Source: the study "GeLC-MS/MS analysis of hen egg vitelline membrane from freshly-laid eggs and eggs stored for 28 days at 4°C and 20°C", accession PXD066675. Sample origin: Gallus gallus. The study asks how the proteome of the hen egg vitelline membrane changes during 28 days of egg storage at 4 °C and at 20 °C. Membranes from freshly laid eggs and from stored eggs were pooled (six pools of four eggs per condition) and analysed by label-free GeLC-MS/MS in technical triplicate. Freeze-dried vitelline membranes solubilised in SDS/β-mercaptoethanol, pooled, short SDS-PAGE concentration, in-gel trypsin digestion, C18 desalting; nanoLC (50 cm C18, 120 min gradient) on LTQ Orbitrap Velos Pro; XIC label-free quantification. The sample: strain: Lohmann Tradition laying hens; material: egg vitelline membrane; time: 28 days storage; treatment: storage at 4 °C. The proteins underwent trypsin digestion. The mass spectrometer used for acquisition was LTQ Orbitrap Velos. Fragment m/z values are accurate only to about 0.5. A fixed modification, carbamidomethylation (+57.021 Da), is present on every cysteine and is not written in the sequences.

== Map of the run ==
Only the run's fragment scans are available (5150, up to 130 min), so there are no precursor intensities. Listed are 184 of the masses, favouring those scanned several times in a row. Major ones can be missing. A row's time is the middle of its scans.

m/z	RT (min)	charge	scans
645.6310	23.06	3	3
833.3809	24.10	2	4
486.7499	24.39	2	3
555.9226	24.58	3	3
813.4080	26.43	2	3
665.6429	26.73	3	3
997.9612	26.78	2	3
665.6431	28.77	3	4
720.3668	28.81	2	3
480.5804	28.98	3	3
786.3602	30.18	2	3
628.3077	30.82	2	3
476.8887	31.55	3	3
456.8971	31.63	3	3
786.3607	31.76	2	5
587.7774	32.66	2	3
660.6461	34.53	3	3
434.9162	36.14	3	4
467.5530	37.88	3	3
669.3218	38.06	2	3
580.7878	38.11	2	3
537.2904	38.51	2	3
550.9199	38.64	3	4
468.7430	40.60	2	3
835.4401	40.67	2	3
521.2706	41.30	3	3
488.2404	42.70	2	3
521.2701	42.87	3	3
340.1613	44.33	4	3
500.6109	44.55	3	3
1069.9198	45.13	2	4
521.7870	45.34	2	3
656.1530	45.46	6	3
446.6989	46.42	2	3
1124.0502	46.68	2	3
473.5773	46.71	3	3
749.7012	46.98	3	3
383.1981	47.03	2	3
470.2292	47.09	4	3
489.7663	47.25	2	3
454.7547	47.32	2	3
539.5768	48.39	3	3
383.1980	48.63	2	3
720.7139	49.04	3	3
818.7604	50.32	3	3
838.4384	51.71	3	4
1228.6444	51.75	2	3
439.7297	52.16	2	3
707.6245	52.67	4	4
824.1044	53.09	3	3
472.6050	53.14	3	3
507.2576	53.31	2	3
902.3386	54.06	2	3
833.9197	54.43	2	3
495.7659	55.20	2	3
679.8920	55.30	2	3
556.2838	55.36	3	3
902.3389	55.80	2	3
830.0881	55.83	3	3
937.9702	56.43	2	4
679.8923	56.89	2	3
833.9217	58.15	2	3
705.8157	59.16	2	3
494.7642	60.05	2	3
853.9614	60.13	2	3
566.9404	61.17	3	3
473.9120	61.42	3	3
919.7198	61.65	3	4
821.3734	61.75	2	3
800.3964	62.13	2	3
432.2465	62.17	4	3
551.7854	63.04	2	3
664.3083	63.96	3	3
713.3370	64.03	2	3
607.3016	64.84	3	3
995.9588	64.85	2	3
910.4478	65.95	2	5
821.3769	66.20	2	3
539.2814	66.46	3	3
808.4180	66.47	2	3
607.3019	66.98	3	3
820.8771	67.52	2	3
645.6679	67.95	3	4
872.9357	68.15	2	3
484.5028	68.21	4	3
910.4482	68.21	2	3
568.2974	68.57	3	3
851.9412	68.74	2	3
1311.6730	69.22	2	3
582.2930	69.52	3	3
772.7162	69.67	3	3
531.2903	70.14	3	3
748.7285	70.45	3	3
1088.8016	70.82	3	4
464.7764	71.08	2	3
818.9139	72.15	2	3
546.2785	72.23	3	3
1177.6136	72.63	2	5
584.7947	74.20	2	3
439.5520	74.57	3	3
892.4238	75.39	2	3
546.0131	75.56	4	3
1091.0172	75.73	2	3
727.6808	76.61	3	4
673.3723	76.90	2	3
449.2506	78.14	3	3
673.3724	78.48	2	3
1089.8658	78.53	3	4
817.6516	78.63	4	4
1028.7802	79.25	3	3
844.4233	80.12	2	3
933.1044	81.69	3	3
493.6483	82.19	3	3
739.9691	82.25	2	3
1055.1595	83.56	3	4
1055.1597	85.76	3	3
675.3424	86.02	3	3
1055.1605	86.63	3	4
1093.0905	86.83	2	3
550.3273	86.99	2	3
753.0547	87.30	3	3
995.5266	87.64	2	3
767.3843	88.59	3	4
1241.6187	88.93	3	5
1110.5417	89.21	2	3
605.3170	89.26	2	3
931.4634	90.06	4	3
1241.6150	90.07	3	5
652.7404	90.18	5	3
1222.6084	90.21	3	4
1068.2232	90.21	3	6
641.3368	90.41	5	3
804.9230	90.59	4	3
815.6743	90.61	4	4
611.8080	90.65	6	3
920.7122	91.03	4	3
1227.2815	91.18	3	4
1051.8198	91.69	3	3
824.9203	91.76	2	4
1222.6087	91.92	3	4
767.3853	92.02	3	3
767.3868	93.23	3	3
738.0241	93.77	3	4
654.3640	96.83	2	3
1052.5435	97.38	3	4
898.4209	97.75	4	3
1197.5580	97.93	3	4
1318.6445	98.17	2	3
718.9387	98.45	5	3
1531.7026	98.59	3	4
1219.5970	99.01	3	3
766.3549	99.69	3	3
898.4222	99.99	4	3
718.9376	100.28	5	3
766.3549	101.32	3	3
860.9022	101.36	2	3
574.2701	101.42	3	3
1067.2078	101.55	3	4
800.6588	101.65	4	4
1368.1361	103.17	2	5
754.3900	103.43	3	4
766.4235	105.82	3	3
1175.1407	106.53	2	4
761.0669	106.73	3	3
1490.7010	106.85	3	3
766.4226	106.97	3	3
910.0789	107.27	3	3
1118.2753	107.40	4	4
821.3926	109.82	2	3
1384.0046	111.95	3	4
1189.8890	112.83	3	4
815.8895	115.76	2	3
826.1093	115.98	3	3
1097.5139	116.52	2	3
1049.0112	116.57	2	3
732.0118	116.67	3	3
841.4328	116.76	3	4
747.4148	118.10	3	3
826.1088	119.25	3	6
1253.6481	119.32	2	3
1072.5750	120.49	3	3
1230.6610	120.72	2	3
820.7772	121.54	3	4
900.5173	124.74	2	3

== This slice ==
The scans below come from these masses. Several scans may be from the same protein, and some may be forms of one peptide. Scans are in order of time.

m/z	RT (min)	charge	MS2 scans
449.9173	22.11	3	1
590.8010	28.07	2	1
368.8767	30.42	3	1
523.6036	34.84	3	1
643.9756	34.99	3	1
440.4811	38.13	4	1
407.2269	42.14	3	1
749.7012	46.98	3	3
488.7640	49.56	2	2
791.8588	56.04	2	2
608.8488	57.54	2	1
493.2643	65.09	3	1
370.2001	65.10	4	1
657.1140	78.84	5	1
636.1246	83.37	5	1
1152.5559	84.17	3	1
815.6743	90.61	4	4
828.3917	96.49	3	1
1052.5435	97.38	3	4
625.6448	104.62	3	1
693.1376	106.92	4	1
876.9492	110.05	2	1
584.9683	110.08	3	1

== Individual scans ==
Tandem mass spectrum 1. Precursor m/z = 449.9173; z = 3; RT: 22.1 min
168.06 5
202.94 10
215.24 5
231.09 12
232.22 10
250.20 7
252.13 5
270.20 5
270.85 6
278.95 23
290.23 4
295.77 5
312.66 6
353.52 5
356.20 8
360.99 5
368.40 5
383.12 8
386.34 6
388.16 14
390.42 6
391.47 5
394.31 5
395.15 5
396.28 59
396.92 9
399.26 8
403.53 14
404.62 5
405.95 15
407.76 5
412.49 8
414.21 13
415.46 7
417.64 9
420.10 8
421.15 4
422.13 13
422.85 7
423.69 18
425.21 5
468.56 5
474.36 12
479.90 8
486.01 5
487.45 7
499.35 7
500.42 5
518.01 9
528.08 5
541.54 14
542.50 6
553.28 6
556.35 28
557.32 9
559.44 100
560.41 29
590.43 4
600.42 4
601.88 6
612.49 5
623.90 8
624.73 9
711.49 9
Labelled peaks: y3 at 388.16, y4 at 487.45, y6 at 711.49, y7(2+) at 405.95, y8(2+) at 474.36, y10(2+) at 559.44, y11(2+) at 623.90, b2 at 231.09, y7-H2O(2+) at 396.92
Likeliest peptide: TEGLHVSHVLQK, very high, 99%
From: Serpin family E member 2 (SERPINE2, A0A8V1ACC3)

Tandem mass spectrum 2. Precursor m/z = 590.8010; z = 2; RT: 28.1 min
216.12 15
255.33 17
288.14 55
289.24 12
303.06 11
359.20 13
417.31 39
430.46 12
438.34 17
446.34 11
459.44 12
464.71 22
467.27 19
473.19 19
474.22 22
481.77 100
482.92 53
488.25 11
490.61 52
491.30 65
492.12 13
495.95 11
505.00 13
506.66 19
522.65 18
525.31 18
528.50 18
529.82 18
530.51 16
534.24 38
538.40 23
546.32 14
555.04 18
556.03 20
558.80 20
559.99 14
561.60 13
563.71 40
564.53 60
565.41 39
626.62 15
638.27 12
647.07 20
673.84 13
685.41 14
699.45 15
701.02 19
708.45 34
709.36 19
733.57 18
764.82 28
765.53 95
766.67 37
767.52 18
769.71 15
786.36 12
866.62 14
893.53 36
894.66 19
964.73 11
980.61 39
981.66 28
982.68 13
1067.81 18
Labelled peaks: y3 at 417.31, y5 at 708.45, y6 at 765.53, y7 at 893.53, y8 at 980.61, y9(2+) at 534.24, b5 at 473.19, b3 or y2 at 288.14, y5+i at 709.36, y6+i at 766.67, y7+i at 894.66, y8+i at 981.66
Likeliest peptide: ISSQGQYELR, very high, 99%
From: Tenascin (TNC, P10039)

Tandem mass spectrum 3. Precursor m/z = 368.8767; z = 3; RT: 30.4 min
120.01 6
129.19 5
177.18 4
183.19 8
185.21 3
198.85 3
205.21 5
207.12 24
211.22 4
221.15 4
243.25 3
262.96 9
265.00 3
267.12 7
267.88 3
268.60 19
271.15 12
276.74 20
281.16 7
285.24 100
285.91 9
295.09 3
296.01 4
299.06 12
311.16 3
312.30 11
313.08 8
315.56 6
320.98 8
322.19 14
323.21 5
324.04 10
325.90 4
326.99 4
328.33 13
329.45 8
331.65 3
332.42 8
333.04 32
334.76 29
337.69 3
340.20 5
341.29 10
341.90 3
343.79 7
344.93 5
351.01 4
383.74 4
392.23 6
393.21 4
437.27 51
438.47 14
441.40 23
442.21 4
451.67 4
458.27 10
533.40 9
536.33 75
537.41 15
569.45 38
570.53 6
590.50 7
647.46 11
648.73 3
Labelled peaks: y2 at 322.19, y3 at 437.27, y4 at 536.33, y4(2+) at 268.60, y5(2+) at 333.04, b3 at 328.33, b4 at 441.40, b5 at 569.45, b5(2+) at 285.24, b6(2+) at 334.76, b4+i at 442.21, y4+i at 537.41, b5+i at 570.53
Likeliest peptide: KQAIQVDFR, very high, 99%
From: Alpha-2-macroglobulin like 1 (A2ML1, A0A8V0ZQ48)

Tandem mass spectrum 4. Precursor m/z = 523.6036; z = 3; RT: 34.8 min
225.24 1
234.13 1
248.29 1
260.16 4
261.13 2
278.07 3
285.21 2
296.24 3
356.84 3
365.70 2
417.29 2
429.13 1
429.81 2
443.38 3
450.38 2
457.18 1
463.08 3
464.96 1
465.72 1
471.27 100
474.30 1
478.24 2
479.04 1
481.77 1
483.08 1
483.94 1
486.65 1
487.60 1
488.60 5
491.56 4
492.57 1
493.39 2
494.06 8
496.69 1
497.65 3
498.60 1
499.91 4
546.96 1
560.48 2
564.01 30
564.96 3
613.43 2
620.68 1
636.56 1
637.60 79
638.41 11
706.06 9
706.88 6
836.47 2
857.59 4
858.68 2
Labelled peaks: y4 at 450.38, y5 at 613.43, y7 at 857.59, y9(2+) at 564.01, y10(2+) at 637.60, y11(2+) at 706.06, y11(3+) at 471.27, b3 at 296.24, b4 at 443.38, b6(2+) at 356.84, b9(2+) at 560.48, y7+i at 858.68
Likeliest peptide: ASHFIRPFYSTSR, very high, 99%
From: Alpha-2-macroglobulin like 1 (A2ML1, A0A8V0ZQ48)

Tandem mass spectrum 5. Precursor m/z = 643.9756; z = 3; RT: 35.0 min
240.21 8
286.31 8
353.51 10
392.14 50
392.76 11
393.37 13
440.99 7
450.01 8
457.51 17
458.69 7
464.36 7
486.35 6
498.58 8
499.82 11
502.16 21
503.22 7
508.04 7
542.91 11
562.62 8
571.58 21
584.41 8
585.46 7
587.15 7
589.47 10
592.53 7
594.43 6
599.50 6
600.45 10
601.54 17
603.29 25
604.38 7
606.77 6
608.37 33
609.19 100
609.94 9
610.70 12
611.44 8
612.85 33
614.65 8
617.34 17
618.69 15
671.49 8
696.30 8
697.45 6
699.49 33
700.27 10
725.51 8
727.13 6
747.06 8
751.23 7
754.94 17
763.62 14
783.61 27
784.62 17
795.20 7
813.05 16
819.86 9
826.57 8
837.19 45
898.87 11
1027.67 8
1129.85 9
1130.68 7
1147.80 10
Labelled peaks: y4 at 457.51, y5 at 571.58, y7 at 783.61, y8(2+) at 450.01, y9 at 1027.67, y10(2+) at 594.43, y12(2+) at 699.49, y13(2+) at 763.62, y14(2+) at 837.19, b9 at 1147.80, y8-H2O(2+) at 440.99, b6-H2O at 725.51, b8-H2O(2+) at 508.04, b11-H2O(2+) at 671.49, y5(2+) or y2-NH3 at 286.31, y4+i at 458.69, y7+i at 784.62
Likeliest peptide: EKFQLPCEDPDNPGKR, very high, 99%
From: Mucin 6, oligomeric mucus/gel-forming (A0A8V0ZRJ7)

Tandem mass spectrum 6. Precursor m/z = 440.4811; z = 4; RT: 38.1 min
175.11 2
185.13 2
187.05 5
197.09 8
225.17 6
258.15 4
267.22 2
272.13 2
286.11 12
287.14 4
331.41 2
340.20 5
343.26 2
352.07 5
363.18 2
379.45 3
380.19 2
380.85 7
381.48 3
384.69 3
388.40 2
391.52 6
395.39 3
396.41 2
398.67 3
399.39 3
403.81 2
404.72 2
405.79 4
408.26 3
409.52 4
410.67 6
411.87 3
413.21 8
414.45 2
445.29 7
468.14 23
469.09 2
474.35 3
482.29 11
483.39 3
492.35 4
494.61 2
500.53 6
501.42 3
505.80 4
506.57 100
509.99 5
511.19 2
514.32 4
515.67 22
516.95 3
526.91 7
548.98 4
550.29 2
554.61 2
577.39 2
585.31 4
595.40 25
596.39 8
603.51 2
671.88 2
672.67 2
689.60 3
Labelled peaks: y5 at 474.35, y13(3+) at 468.14, y14(3+) at 506.57
Likeliest peptide: ELDLHVYEGTKAAQGK, very high, 98%
From: Polymeric immunoglobulin receptor (PIGR, A0A8V1ACV0)

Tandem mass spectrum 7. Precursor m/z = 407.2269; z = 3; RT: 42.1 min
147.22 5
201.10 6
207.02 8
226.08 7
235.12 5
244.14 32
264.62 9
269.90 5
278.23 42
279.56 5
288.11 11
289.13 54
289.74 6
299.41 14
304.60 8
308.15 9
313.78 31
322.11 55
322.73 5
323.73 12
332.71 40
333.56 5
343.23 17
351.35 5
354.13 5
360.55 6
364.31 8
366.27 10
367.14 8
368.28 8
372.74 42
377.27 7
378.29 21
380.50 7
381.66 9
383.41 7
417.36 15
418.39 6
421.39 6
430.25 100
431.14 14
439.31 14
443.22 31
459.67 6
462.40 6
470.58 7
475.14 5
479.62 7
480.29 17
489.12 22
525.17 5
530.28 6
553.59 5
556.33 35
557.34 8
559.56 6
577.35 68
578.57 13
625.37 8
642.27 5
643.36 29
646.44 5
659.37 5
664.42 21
Labelled peaks: y1 at 147.22, y2 at 244.14, y3 at 343.23, y4 at 430.25, y5 at 577.35, y5(2+) at 289.13, y6 at 664.42, y6(2+) at 332.71, b4 at 443.22, b5 at 556.33, b6 at 643.36, b6(2+) at 322.11, b8(2+) at 439.31, y6-H2O(2+) at 323.73, b6-H2O at 625.37, y9(2+) or b9(2+) at 489.12, y4+i at 431.14, b5+i at 557.34
Likeliest peptide: NKAELSFSVPK, very high, 99%
From: Alpha-2-macroglobulin like 1 (A2ML1, A0A8V0ZQ48)

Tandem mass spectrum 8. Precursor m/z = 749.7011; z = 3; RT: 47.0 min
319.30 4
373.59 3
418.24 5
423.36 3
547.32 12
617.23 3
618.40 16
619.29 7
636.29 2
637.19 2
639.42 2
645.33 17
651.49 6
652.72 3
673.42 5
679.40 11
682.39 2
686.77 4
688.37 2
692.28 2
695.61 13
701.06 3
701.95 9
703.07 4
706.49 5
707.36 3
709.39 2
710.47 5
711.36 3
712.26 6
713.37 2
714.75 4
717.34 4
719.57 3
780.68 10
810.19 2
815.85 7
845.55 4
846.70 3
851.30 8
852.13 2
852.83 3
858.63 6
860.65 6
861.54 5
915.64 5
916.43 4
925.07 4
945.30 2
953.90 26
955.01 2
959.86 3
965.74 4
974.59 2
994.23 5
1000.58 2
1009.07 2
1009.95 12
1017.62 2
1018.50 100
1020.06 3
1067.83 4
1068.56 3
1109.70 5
Labelled peaks: y3 at 319.30, y4 at 418.24, y5 at 547.32, y6 at 618.40, y8 at 845.55, y9 at 974.59, y12(2+) at 645.33, y13(2+) at 695.61, y15(2+) at 780.68, y16(2+) at 860.65, y17(2+) at 925.07, y18(2+) at 953.90, y19(3+) at 679.40, b6 at 688.37, b13(2+) at 701.95, b16(2+) at 851.30, y6+i at 619.29, y8+i at 846.70
Likeliest peptide: IVEGECGLTGKEEVQAEVGSR, very high, 99%
From: Polymeric immunoglobulin receptor (PIGR, A0A8V1ACV0)

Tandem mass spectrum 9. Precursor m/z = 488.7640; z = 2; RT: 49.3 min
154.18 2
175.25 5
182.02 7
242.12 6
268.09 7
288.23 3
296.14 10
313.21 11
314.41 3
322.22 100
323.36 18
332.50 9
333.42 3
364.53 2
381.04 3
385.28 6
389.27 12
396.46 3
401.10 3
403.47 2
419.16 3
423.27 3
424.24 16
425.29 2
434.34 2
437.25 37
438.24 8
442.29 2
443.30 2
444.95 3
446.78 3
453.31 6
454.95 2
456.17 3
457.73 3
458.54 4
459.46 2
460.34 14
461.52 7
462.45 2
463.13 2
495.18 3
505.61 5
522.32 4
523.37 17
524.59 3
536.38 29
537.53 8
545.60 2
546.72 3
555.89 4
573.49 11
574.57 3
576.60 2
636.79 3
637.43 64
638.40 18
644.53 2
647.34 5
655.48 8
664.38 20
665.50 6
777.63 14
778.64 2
Against scan 3, this peptide measures about 128.09 Da lighter. Shared peaks include scan 3's y2, y3 and y4. Moved by the same mass: that scan's b4 to 313.21 (b3 here).
Labelled peaks: y1 at 175.25, y2 at 322.22, y3 at 437.25, y4 at 536.38, y5 at 664.38, y6 at 777.63, y6(2+) at 389.27, b3 at 313.21, b6 at 655.48, y5-NH3 at 647.34, b3-NH3 at 296.14, b4-H2O at 423.27, b4-NH3 at 424.24, b5-H2O at 522.32, b5-NH3 at 523.37, b6-H2O at 637.43, b4-NH3+i at 425.29, y3+i at 438.24, y4+i at 537.53, y5+i at 665.50, y6+i at 778.64
Likeliest peptide: QAIQVDFR, very high, 99%
From: Alpha-2-macroglobulin like 1 (A2ML1, A0A8V0ZQ48)

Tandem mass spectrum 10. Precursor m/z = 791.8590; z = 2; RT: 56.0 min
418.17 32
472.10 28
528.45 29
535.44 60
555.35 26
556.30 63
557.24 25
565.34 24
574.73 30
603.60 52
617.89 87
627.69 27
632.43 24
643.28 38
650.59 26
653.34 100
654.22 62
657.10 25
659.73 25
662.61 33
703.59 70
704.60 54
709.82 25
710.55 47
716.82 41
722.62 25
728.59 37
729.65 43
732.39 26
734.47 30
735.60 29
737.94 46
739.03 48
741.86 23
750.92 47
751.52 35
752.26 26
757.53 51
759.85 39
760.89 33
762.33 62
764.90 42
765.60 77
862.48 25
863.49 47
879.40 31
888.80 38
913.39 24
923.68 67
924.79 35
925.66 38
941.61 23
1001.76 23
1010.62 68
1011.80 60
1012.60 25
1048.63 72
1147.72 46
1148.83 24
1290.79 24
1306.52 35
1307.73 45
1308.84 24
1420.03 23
Labelled peaks: y5 at 535.44, b4 at 556.30, b5 at 643.28, b7 at 863.49, b9 at 1048.63, y6-NH3 at 632.43, a4 at 528.45, b4+i at 557.24
Likeliest peptide: [-17.0265]-QFCHSGYANGFALK, high, 90%
From: Vitelline membrane outer layer protein 1 (VMO1, P41366)

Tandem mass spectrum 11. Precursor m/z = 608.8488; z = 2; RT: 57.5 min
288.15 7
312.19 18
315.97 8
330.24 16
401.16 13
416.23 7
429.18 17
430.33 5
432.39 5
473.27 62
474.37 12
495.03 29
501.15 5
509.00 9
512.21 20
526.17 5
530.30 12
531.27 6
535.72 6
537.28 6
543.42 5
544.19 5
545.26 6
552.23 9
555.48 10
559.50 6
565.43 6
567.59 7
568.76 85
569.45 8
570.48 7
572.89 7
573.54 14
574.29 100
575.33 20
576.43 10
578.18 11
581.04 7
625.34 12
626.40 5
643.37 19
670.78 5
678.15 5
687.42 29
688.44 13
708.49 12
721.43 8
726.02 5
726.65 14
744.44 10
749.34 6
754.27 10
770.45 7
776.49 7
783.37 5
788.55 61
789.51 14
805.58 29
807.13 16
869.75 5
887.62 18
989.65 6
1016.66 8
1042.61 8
Labelled peaks: y2 at 288.15, y3 at 416.23, y4 at 473.27, y5 at 574.29, y6 at 687.42, y7 at 788.55, y8 at 887.62, y9 at 1016.66, y9(2+) at 509.00, y10(2+) at 552.23, b3 at 330.24, b4 at 429.18, b5 at 530.30, b6 at 643.37, b7 at 744.44, b10 at 1042.61, y7-H2O at 770.45, b3-H2O at 312.19, b5-H2O at 512.21, b6-H2O at 625.34, b8-H2O at 783.37, a4 at 401.16, b4+i at 430.33, y4+i at 474.37, y5+i at 575.33, b6-H2O+i at 626.40, y6+i at 688.44, y7+i at 789.51
Likeliest peptide: ISEVTLTGQIR, very high, 99%
From: Apolipoprotein B (APOB, A0A8V0XV56)

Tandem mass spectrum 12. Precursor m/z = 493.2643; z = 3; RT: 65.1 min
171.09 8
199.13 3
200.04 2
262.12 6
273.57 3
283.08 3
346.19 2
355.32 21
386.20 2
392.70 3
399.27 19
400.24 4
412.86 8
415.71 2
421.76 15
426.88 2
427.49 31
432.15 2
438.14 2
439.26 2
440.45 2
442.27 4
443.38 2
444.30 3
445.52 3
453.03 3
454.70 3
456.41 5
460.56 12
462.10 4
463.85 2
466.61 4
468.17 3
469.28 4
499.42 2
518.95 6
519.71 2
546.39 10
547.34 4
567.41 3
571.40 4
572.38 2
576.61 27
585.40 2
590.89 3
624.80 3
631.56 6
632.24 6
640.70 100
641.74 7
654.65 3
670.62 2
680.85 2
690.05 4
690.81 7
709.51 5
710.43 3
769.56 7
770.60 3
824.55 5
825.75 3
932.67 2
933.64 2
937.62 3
Labelled peaks: y3 at 399.27, y4 at 546.39, y5 at 709.51, y5(2+) at 355.32, y6 at 824.55, y6(2+) at 412.86, y7 at 937.62, y7(2+) at 469.28, y8(2+) at 518.95, y9(2+) at 576.61, y10(2+) at 640.70, y10(3+) at 427.49, y11(2+) at 690.05, b2 at 199.13, b4 at 442.27, b6 at 654.65, b7 at 769.56, b8 at 932.67, y11(3+) or y7-H2O(2+) at 460.56, y3+i at 400.24, y4+i at 547.34, y5+i at 710.43, b7+i at 770.60
Likeliest peptide: VVKDVLDYFHSR, very high, 99%
From: Retinoic acid receptor responder protein 2 (A0A0K0PUH6)

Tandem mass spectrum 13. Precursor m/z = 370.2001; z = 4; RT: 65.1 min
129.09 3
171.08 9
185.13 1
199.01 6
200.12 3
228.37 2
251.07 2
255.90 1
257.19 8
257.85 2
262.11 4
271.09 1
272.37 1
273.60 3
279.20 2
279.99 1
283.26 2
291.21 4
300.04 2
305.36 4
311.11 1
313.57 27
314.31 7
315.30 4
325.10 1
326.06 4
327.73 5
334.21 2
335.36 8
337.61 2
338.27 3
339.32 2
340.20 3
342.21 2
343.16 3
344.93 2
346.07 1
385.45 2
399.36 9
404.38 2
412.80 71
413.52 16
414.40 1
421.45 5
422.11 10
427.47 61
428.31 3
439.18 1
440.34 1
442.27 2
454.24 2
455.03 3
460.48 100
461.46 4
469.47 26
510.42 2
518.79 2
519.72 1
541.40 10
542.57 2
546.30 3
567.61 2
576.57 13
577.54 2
Same neutral mass as scan 12, at another charge and at about the same time. The peaks in common include that scan's y3, y4, y6(2+), y7(2+), y9(2+) and y10(3+).
Labelled peaks: y2 at 262.11, y3 at 399.36, y4 at 546.30, y6(2+) at 412.80, y7(2+) at 469.47, y7(3+) at 313.57, y9(2+) at 576.57, y10(3+) at 427.47, b5 at 541.40, a2 at 171.08, y11(3+) or y7-H2O(2+) at 460.48, b5+i at 542.57
Likeliest peptide: VVKDVLDYFHSR, very high, 99%
From: Retinoic acid receptor responder protein 2 (A0A0K0PUH6)

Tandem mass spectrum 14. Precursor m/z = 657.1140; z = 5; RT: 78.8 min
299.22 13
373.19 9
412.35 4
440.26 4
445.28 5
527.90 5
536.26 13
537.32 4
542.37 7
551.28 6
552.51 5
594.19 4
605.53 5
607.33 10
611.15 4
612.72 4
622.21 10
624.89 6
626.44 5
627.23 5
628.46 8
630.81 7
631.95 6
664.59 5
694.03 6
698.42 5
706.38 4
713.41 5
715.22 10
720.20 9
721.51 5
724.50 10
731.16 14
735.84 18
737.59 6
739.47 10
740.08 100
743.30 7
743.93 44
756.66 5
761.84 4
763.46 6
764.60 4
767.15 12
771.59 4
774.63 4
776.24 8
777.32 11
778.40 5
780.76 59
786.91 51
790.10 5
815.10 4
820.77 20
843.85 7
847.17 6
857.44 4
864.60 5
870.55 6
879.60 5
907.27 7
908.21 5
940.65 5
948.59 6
Labelled peaks: y4 at 551.28, y6 at 763.46, y7 at 864.60, y10(2+) at 622.21, y14(2+) at 786.91, y16(2+) at 879.60, y19(3+) at 724.50, a2 at 299.22
Likeliest peptide: YYVHCTTEGYIHGENAGSCFATVLYLKK, high, 90%
From: Ovocalyxin-32 (Q90YI1)

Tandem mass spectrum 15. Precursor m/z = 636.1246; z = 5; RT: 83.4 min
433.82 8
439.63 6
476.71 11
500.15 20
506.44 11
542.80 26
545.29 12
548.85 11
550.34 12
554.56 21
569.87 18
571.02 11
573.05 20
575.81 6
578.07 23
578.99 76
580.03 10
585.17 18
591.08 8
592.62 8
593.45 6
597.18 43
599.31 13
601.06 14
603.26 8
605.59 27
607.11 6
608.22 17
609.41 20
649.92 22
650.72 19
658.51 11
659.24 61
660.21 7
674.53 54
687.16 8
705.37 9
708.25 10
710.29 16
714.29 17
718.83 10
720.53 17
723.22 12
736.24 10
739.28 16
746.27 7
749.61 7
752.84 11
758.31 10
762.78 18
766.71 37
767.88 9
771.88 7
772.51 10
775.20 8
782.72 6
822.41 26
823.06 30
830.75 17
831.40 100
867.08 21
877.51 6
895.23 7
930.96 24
Labelled peaks: y5 at 599.31, y12(2+) at 659.24, b14(2+) at 766.71, b15(2+) at 831.40
Likeliest peptide: VVRFDKLPGFGDSIEAQCGTSVDVHSSLR, moderate, 80%
From: Ovalbumin (SERPINB14, P01012) (or a close relative), if the peptide is right

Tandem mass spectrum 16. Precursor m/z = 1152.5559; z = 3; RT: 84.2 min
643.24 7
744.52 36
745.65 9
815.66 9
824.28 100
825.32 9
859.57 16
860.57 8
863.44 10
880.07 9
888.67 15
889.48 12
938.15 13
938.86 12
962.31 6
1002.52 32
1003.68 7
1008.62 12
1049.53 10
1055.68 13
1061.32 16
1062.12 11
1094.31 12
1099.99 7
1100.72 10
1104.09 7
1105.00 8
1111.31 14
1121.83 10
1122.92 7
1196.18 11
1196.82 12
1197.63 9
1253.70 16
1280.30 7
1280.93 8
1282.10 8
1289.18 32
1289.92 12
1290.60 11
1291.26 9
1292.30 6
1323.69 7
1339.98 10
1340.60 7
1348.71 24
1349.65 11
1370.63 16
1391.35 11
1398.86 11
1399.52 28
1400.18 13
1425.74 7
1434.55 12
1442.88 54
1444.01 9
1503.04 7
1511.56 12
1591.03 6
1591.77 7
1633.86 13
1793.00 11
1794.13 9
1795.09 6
Labelled peaks: y7 at 744.52, y8 at 859.57, y15(2+) at 824.28, y16(2+) at 888.67, y17(2+) at 938.15, y18(2+) at 1002.52, y20(2+) at 1094.31, y22(2+) at 1196.18, y25(2+) at 1370.63, y26(2+) at 1398.86, y29(2+) at 1591.03, b12 at 1340.60, b26(2+) at 1442.88, b12-NH3 at 1323.69, a13 at 1425.74, b19(2+) or y29(3+) at 1061.32, y7+i at 745.65, y8+i at 860.57
Likeliest peptide: QFCHSGYANGFALKVEPSQFGRDDTALNGIR, very high, 99%
From: Vitelline membrane outer layer protein 1 (VMO1, P41366)

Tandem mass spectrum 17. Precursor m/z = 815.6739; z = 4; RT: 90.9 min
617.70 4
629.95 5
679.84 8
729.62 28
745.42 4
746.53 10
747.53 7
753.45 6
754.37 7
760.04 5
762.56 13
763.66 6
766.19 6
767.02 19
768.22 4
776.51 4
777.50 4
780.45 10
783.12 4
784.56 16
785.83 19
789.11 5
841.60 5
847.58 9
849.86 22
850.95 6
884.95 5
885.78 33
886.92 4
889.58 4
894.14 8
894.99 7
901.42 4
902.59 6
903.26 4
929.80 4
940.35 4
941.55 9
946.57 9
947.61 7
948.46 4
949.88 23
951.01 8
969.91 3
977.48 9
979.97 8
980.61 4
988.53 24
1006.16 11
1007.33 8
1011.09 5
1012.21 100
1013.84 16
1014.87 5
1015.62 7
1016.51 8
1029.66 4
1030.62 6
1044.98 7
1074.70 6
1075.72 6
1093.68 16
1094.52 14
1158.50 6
Labelled peaks: none made
Likeliest peptide: unassigned

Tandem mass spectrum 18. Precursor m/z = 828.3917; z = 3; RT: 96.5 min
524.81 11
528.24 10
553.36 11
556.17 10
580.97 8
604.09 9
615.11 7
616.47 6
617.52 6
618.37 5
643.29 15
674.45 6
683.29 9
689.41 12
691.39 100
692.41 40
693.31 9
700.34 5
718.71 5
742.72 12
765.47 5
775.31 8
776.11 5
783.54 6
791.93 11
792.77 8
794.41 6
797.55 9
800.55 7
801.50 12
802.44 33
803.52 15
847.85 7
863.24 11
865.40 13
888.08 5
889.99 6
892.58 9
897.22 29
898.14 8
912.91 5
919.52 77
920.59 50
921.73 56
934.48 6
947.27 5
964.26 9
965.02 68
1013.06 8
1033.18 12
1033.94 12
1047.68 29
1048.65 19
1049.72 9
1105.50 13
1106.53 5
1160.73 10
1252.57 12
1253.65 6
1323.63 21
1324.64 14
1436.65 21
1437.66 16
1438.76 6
Against scan 10, this peptide measures about 900.45 Da heavier. Recurring here: scan 10's b4, b5 and b7.
Labelled peaks: y6 at 691.39, y8 at 919.52, y9 at 1047.68, y10 at 1160.73, y10(2+) at 580.97, y11(2+) at 616.47, y16(2+) at 892.58, y19(2+) at 1033.18, y20(3+) at 742.72, b4 at 556.17, b5 at 643.29, b6 at 700.34, b7 at 863.24, b8 at 934.48, b10 at 1105.50, b10(2+) at 553.36, b11 at 1252.57, b12 at 1323.63, b13 at 1436.65, b16(2+) at 897.22, y6-NH3 at 674.45, b6-NH3 at 683.29, b16-H2O(2+) at 888.08, a4 at 528.24, y6+i at 692.41, y8+i at 920.59, y9+i at 1048.65, b10+i at 1106.53, b11+i at 1253.65, b12+i at 1324.64, b13+i at 1437.66
Likeliest peptide: [-17.0265]-QFCHSGYANGFALKVEPSQFGR, very high, 99%
From: Vitelline membrane outer layer protein 1 (VMO1, P41366)

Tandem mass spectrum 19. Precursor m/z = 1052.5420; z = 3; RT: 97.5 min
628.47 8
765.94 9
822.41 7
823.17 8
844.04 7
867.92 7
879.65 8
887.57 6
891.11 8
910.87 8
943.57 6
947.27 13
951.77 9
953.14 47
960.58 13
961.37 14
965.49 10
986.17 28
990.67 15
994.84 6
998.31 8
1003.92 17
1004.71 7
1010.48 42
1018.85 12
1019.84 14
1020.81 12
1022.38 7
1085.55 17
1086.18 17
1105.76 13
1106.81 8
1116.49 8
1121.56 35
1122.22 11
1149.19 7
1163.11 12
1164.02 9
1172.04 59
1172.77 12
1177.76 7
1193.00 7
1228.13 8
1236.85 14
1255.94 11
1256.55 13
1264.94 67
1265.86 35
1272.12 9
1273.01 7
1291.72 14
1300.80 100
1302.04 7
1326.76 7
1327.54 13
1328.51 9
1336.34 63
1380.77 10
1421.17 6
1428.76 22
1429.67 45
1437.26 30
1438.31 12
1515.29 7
Labelled peaks: y9 at 1018.85, y10 at 1105.76, y15(2+) at 822.41, y17(2+) at 960.58, y19(2+) at 1085.55, y20(2+) at 1121.56, y21(2+) at 1172.04, y22(2+) at 1264.94, y25(2+) at 1428.76, y25(3+) at 953.14, y26(3+) at 986.17, b6 at 628.47, b11 at 1236.85, b17(2+) at 990.67, y17-H2O(2+) at 951.77, y22-H2O(2+) at 1255.94, y24-H2O(2+) at 1326.76, a8 at 887.57, y10+i at 1106.81
Likeliest peptide: EAVWAAWTALHYINSHEASPSRPLALHK, high, 90%
From: Ovocalyxin-32 (Q90YI1)

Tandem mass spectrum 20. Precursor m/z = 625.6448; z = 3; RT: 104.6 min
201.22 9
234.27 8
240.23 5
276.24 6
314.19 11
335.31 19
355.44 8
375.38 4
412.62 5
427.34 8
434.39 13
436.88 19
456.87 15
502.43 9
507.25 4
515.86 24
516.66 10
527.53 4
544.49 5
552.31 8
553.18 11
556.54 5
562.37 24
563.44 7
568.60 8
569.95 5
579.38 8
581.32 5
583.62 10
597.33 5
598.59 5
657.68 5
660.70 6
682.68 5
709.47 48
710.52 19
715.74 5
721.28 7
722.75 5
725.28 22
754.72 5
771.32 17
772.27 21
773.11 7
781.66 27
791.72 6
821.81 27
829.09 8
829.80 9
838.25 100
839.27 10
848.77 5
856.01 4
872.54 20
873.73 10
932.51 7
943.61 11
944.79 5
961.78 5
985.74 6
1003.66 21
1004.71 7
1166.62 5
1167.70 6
Labelled peaks: y2 at 234.27, y3 at 335.31, y4 at 434.39, y5 at 562.37, y6 at 709.47, y6(2+) at 355.44, y7 at 872.54, y7(2+) at 436.88, y8 at 943.61, y9(2+) at 552.31, y12(2+) at 725.28, y13(2+) at 781.66, y14(2+) at 838.25, b2 at 201.22, b3 at 314.19, b4 at 427.34, b5 at 556.54, b8 at 932.51, b9 at 1003.66, b9(2+) at 502.43, b10 at 1166.62, b13(2+) at 771.32, b14(2+) at 821.81, y5-H2O at 544.49, y14-H2O(2+) at 829.09, b15-H2O(2+) at 856.01, y5+i at 563.44, y6+i at 710.52, y7+i at 873.73, y8+i at 944.79, b9+i at 1004.71
Likeliest peptide: SILIEDTCAYFQVTSK, very high, 99%
From: Mucin-5B (MUC5B, Q98UI9)

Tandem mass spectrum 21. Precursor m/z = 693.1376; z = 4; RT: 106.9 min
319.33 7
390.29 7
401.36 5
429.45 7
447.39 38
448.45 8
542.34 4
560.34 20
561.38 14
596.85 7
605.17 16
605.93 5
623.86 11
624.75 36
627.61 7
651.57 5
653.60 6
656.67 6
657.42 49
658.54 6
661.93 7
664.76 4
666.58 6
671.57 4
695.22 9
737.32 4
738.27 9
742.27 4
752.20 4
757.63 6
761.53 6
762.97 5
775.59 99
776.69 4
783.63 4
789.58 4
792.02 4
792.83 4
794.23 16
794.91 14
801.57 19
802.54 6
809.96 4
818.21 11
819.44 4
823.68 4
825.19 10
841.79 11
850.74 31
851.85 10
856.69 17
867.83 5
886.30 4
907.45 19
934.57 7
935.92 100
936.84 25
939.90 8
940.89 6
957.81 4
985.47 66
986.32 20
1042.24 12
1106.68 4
Labelled peaks: y3 at 319.33, y4 at 390.29, y5 at 447.39, y6 at 560.34, y8 at 801.57, y10 at 957.81, b15(2+) at 757.63, b17(2+) at 850.74, b18(2+) at 907.45, b18(3+) at 605.17, b19(2+) at 935.92, b20(2+) at 985.47, b20(3+) at 657.42, b21(3+) at 695.22, b23(3+) at 775.59, b24(3+) at 794.23, y6-H2O at 542.34, y8-H2O at 783.63, b9-NH3 at 934.57, b17-H2O(2+) at 841.79, y17(2+) or b25(3+) at 818.21, y5+i at 448.45, y8+i at 802.54
Likeliest peptide: AKPQDNVVVSPHGIASVLGVLQLGADGK, high, 90%
From: Serpin family E member 2 (SERPINE2, A0A8V1ACC3)

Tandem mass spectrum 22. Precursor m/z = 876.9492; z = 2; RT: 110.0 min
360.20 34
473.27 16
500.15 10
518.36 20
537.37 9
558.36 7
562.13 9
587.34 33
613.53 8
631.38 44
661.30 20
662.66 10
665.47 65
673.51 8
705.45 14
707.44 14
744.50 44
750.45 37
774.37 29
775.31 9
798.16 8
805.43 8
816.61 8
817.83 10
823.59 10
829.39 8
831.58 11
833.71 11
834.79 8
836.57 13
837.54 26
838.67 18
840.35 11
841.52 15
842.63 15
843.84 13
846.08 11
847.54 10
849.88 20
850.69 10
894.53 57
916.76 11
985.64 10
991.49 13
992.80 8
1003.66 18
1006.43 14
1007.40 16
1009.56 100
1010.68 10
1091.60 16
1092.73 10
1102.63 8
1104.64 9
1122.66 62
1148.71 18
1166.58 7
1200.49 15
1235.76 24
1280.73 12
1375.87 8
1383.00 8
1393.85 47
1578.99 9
Labelled peaks: y3 at 360.20, y4 at 473.27, y5 at 587.34, y6 at 750.45, y7 at 837.54, y8 at 894.53, y9 at 1009.56, y10 at 1122.66, y10(2+) at 562.13, y11 at 1235.76, b5 at 518.36, b6 at 631.38, b7 at 744.50, b10 at 1003.66, b11 at 1166.58, b12 at 1280.73, b13 at 1393.85, b15 at 1578.99, y10-H2O at 1104.64, b10-H2O at 985.64, b11-H2O at 1148.71, a8 at 831.58, b8-H2O or y15(2+) at 841.52, y7+i at 838.67, y9+i at 1010.68
Likeliest peptide: ADIAFLIDGSYNIGQR, very high, 99%
From: Cochlin (COCH, O42163)

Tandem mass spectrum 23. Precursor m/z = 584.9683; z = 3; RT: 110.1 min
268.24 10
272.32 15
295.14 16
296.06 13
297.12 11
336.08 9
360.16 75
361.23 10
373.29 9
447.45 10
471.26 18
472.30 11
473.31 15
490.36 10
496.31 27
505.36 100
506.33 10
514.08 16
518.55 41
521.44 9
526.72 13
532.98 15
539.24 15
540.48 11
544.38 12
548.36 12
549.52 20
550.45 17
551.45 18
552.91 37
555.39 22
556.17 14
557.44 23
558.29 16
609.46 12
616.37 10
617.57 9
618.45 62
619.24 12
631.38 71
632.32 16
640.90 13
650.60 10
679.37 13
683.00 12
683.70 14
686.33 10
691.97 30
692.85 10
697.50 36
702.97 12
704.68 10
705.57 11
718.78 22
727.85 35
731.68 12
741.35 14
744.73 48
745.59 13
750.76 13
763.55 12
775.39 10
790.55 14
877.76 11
The same neutral mass as scan 22, at another charge and at about the same time. The peaks in common include scan 22's b6, y3 and y4.
Labelled peaks: y3 at 360.16, y4 at 473.31, y9(2+) at 505.36, y11(2+) at 618.45, y12(2+) at 691.97, y13(2+) at 727.85, b6 at 631.38, b12(2+) at 640.90, b13(2+) at 697.50, y3+i at 361.23, b6+i at 632.32
Likeliest peptide: ADIAFLIDGSYNIGQR, very high, 99%
From: Cochlin (COCH, O42163)

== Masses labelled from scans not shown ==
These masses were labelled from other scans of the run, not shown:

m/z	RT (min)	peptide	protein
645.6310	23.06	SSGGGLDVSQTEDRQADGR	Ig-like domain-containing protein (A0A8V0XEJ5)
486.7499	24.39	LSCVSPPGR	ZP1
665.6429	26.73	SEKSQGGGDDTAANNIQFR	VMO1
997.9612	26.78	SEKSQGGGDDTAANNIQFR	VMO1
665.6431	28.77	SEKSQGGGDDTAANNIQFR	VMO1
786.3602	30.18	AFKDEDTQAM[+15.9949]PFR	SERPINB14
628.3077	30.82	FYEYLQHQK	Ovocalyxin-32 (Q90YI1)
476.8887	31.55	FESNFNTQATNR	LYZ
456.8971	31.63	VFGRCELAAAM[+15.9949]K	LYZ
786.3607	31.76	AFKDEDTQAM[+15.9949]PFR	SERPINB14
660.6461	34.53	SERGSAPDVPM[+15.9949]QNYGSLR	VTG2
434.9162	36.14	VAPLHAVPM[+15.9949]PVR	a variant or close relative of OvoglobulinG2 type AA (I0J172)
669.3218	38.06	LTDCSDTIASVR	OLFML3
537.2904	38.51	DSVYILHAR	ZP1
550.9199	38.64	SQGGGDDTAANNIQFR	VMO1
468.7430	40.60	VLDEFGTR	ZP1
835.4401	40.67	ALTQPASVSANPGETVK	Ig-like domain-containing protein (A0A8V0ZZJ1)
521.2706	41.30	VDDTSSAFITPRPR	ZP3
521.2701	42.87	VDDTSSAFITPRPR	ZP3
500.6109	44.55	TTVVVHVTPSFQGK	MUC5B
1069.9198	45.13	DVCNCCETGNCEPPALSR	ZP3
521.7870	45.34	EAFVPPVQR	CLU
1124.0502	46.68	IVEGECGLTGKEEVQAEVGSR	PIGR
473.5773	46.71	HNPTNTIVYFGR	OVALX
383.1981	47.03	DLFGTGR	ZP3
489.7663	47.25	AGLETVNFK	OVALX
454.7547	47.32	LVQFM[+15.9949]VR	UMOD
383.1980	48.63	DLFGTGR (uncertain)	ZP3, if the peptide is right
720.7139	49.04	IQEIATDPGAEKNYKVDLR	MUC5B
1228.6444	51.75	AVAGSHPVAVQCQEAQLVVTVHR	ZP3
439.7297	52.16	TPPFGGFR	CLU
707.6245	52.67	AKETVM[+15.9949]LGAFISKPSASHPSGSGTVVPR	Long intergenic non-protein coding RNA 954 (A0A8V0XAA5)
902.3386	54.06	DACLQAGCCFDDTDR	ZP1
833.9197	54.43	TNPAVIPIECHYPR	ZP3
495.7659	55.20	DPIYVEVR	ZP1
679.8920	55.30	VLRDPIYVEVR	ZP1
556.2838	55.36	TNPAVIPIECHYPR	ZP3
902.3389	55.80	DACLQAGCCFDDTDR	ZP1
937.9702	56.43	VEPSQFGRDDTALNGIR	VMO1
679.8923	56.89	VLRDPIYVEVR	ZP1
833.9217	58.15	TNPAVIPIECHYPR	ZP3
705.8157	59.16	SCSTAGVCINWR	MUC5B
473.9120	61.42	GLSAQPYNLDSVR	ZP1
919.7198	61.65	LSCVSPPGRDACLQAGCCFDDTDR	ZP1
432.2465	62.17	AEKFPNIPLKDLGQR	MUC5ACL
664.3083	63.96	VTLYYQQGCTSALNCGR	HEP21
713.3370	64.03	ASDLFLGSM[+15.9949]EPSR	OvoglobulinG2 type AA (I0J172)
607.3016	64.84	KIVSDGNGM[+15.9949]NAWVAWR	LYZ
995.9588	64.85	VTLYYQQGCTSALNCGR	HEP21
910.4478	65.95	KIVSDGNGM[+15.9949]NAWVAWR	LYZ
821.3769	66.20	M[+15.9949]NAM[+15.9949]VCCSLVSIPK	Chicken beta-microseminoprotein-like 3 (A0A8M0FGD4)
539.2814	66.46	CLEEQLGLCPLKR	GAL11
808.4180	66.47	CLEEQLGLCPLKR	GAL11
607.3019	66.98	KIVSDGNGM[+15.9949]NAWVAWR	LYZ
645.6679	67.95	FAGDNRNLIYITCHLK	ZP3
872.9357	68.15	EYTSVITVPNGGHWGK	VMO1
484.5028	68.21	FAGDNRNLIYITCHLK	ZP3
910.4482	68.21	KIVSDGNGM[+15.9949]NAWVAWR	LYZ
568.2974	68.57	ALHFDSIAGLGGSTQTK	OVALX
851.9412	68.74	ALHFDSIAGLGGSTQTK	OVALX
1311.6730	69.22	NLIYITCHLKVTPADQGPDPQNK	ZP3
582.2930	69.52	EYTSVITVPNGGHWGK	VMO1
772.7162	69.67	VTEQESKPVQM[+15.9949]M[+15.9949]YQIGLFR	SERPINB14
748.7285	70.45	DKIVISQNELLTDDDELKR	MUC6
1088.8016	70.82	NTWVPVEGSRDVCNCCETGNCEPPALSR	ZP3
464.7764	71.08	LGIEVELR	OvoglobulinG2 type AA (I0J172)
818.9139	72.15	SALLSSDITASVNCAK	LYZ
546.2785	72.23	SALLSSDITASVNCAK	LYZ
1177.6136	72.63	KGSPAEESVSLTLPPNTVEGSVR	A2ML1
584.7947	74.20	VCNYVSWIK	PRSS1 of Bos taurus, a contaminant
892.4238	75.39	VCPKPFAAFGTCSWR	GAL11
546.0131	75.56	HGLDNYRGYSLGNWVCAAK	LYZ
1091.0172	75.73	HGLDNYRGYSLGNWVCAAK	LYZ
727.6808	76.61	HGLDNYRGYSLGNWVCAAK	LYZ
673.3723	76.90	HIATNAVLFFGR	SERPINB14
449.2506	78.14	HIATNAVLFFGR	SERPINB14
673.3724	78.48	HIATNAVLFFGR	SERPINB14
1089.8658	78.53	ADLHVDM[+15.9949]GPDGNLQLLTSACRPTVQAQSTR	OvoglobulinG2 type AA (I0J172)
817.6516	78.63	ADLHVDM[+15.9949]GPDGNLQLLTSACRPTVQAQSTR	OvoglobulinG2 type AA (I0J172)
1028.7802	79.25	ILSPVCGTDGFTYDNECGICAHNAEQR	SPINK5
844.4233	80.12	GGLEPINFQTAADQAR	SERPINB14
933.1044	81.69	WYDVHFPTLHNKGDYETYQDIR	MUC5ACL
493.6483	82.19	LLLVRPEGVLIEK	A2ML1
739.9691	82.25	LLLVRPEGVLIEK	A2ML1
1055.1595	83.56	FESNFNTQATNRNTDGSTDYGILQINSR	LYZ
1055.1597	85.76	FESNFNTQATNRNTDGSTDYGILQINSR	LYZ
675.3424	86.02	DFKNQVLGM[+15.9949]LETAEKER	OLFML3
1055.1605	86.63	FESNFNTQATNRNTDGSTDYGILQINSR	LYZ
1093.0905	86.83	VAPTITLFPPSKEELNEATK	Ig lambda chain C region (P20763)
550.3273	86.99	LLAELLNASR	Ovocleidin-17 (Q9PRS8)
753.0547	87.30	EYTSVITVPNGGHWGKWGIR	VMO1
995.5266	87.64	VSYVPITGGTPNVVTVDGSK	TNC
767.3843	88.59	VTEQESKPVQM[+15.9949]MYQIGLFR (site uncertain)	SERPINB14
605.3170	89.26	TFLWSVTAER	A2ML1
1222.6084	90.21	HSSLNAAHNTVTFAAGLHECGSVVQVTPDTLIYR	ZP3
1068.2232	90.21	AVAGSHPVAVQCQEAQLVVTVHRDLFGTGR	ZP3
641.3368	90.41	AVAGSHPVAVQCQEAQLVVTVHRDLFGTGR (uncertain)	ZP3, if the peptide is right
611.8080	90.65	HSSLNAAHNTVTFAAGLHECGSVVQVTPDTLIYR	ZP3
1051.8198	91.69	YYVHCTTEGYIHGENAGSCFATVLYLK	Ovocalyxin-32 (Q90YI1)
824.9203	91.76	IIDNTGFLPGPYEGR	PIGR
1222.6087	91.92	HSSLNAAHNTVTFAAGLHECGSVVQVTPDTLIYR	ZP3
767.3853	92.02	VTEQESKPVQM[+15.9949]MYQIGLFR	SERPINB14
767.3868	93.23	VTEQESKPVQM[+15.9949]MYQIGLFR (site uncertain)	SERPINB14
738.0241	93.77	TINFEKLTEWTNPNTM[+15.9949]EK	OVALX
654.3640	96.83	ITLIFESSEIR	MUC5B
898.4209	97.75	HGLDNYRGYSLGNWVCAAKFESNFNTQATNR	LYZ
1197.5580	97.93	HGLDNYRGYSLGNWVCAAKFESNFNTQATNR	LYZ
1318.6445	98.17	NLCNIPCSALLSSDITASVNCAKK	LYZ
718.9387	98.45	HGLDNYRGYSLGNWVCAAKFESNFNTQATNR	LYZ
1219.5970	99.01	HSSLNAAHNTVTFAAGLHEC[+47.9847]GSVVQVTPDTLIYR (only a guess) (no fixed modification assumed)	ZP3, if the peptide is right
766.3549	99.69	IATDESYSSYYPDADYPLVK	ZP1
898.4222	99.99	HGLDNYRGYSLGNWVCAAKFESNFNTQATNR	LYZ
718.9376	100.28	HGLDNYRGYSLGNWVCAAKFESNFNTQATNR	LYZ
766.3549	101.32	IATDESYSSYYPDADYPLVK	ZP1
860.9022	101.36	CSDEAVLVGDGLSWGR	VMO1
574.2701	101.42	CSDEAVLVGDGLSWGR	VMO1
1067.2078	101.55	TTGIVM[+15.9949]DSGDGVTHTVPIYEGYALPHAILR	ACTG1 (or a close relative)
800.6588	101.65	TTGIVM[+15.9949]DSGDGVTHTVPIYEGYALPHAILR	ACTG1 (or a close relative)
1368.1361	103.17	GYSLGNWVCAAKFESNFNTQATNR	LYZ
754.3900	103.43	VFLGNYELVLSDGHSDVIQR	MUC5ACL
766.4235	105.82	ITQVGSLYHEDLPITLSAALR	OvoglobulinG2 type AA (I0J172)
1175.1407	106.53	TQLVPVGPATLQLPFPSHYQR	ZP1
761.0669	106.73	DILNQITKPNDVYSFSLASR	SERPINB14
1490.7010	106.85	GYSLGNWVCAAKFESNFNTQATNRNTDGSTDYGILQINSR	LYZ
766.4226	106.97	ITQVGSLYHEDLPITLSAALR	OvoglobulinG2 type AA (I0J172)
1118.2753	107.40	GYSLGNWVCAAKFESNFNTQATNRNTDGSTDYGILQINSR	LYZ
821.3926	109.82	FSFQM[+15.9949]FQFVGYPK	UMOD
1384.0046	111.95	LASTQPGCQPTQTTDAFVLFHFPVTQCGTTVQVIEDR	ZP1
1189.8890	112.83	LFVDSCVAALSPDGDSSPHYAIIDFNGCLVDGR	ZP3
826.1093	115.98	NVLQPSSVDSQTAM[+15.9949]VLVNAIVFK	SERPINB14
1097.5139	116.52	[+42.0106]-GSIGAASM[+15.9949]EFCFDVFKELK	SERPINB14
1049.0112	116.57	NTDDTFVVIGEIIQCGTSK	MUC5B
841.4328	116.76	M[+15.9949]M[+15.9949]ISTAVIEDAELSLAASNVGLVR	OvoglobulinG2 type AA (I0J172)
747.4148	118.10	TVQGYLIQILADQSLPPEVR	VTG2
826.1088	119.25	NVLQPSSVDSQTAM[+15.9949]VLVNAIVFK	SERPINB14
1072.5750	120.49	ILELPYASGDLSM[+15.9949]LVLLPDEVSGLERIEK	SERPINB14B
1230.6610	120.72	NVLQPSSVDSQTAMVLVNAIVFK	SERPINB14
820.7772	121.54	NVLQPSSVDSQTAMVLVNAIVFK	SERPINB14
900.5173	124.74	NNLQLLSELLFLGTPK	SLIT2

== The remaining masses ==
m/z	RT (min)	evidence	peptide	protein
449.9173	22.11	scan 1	TEGLHVSHVLQK	SERPINE2
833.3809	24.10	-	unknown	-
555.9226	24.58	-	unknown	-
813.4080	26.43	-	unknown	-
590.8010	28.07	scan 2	ISSQGQYELR	TNC
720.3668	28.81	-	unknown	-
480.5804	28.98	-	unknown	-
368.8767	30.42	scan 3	KQAIQVDFR	A2ML1
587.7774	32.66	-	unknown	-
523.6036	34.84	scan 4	ASHFIRPFYSTSR	A2ML1
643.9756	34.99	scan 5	EKFQLPCEDPDNPGKR	Mucin 6, oligomeric mucus/gel-forming (A0A8V0ZRJ7)
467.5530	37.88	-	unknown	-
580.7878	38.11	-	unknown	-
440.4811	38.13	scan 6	ELDLHVYEGTKAAQGK	PIGR
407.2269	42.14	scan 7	NKAELSFSVPK	A2ML1
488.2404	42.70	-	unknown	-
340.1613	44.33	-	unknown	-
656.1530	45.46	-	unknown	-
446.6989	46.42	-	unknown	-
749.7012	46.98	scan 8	IVEGECGLTGKEEVQAEVGSR	PIGR
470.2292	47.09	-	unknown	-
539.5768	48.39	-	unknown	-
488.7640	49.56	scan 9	QAIQVDFR	A2ML1
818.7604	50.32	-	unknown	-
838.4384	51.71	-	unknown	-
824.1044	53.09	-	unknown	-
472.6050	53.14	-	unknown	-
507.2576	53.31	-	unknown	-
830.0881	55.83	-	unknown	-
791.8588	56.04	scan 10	[-17.0265]-QFCHSGYANGFALK	VMO1
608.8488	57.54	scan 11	ISEVTLTGQIR	APOB
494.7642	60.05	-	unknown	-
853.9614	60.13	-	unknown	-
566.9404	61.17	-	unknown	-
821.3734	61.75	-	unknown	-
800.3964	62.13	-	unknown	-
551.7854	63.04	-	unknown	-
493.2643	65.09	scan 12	VVKDVLDYFHSR	Retinoic acid receptor responder protein 2 (A0A0K0PUH6)
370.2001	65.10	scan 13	VVKDVLDYFHSR	Retinoic acid receptor responder protein 2 (A0A0K0PUH6)
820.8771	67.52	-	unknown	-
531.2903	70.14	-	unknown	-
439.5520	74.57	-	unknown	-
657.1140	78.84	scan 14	YYVHCTTEGYIHGENAGSCFATVLYLKK	Ovocalyxin-32 (Q90YI1)
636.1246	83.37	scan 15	VVRFDKLPGFGDSIEAQCGTSVDVHSSLR (uncertain)	SERPINB14 (or a close relative), if the peptide is right
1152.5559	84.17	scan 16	QFCHSGYANGFALKVEPSQFGRDDTALNGIR	VMO1
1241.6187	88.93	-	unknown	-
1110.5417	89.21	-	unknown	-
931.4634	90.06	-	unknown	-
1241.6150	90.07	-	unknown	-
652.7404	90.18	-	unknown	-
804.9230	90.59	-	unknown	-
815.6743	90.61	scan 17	unknown	-
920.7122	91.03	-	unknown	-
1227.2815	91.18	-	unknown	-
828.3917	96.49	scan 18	[-17.0265]-QFCHSGYANGFALKVEPSQFGR	VMO1
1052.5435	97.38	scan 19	EAVWAAWTALHYINSHEASPSRPLALHK	Ovocalyxin-32 (Q90YI1)
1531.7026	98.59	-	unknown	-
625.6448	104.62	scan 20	SILIEDTCAYFQVTSK	MUC5B
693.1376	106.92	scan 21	AKPQDNVVVSPHGIASVLGVLQLGADGK	SERPINE2
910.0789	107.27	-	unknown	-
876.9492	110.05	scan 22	ADIAFLIDGSYNIGQR	COCH
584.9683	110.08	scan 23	ADIAFLIDGSYNIGQR	COCH
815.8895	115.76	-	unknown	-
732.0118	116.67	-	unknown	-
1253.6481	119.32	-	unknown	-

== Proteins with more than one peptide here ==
- Scans 1 and 21: 2 peptides of Serpin family E member 2 (SERPINE2, A0A8V1ACC3). These scans cover residues 107-134 and 391-402 of its 458 residues.
- Scans 3, 4, 7 and 9: 4 peptides of Alpha-2-macroglobulin like 1 (A2ML1, A0A8V0ZQ48). These scans cover residues 15-27, 44-52 and 139-149 of its 1028 residues.
- Scans 6 and 8: 2 peptides of Polymeric immunoglobulin receptor (PIGR, A0A8V1ACV0). These scans cover residues 253-268 and 366-386 of its 661 residues.
- Scans 10, 16 and 18: 3 peptides of Vitelline membrane outer layer protein 1 (VMO1, P41366). These scans cover residues 44-74 of its 183 residues.
- Scans 14 and 19: 2 peptides of Ovocalyxin-32 (Q90YI1). These scans cover residues 44-71 and 87-114 of its 275 residues.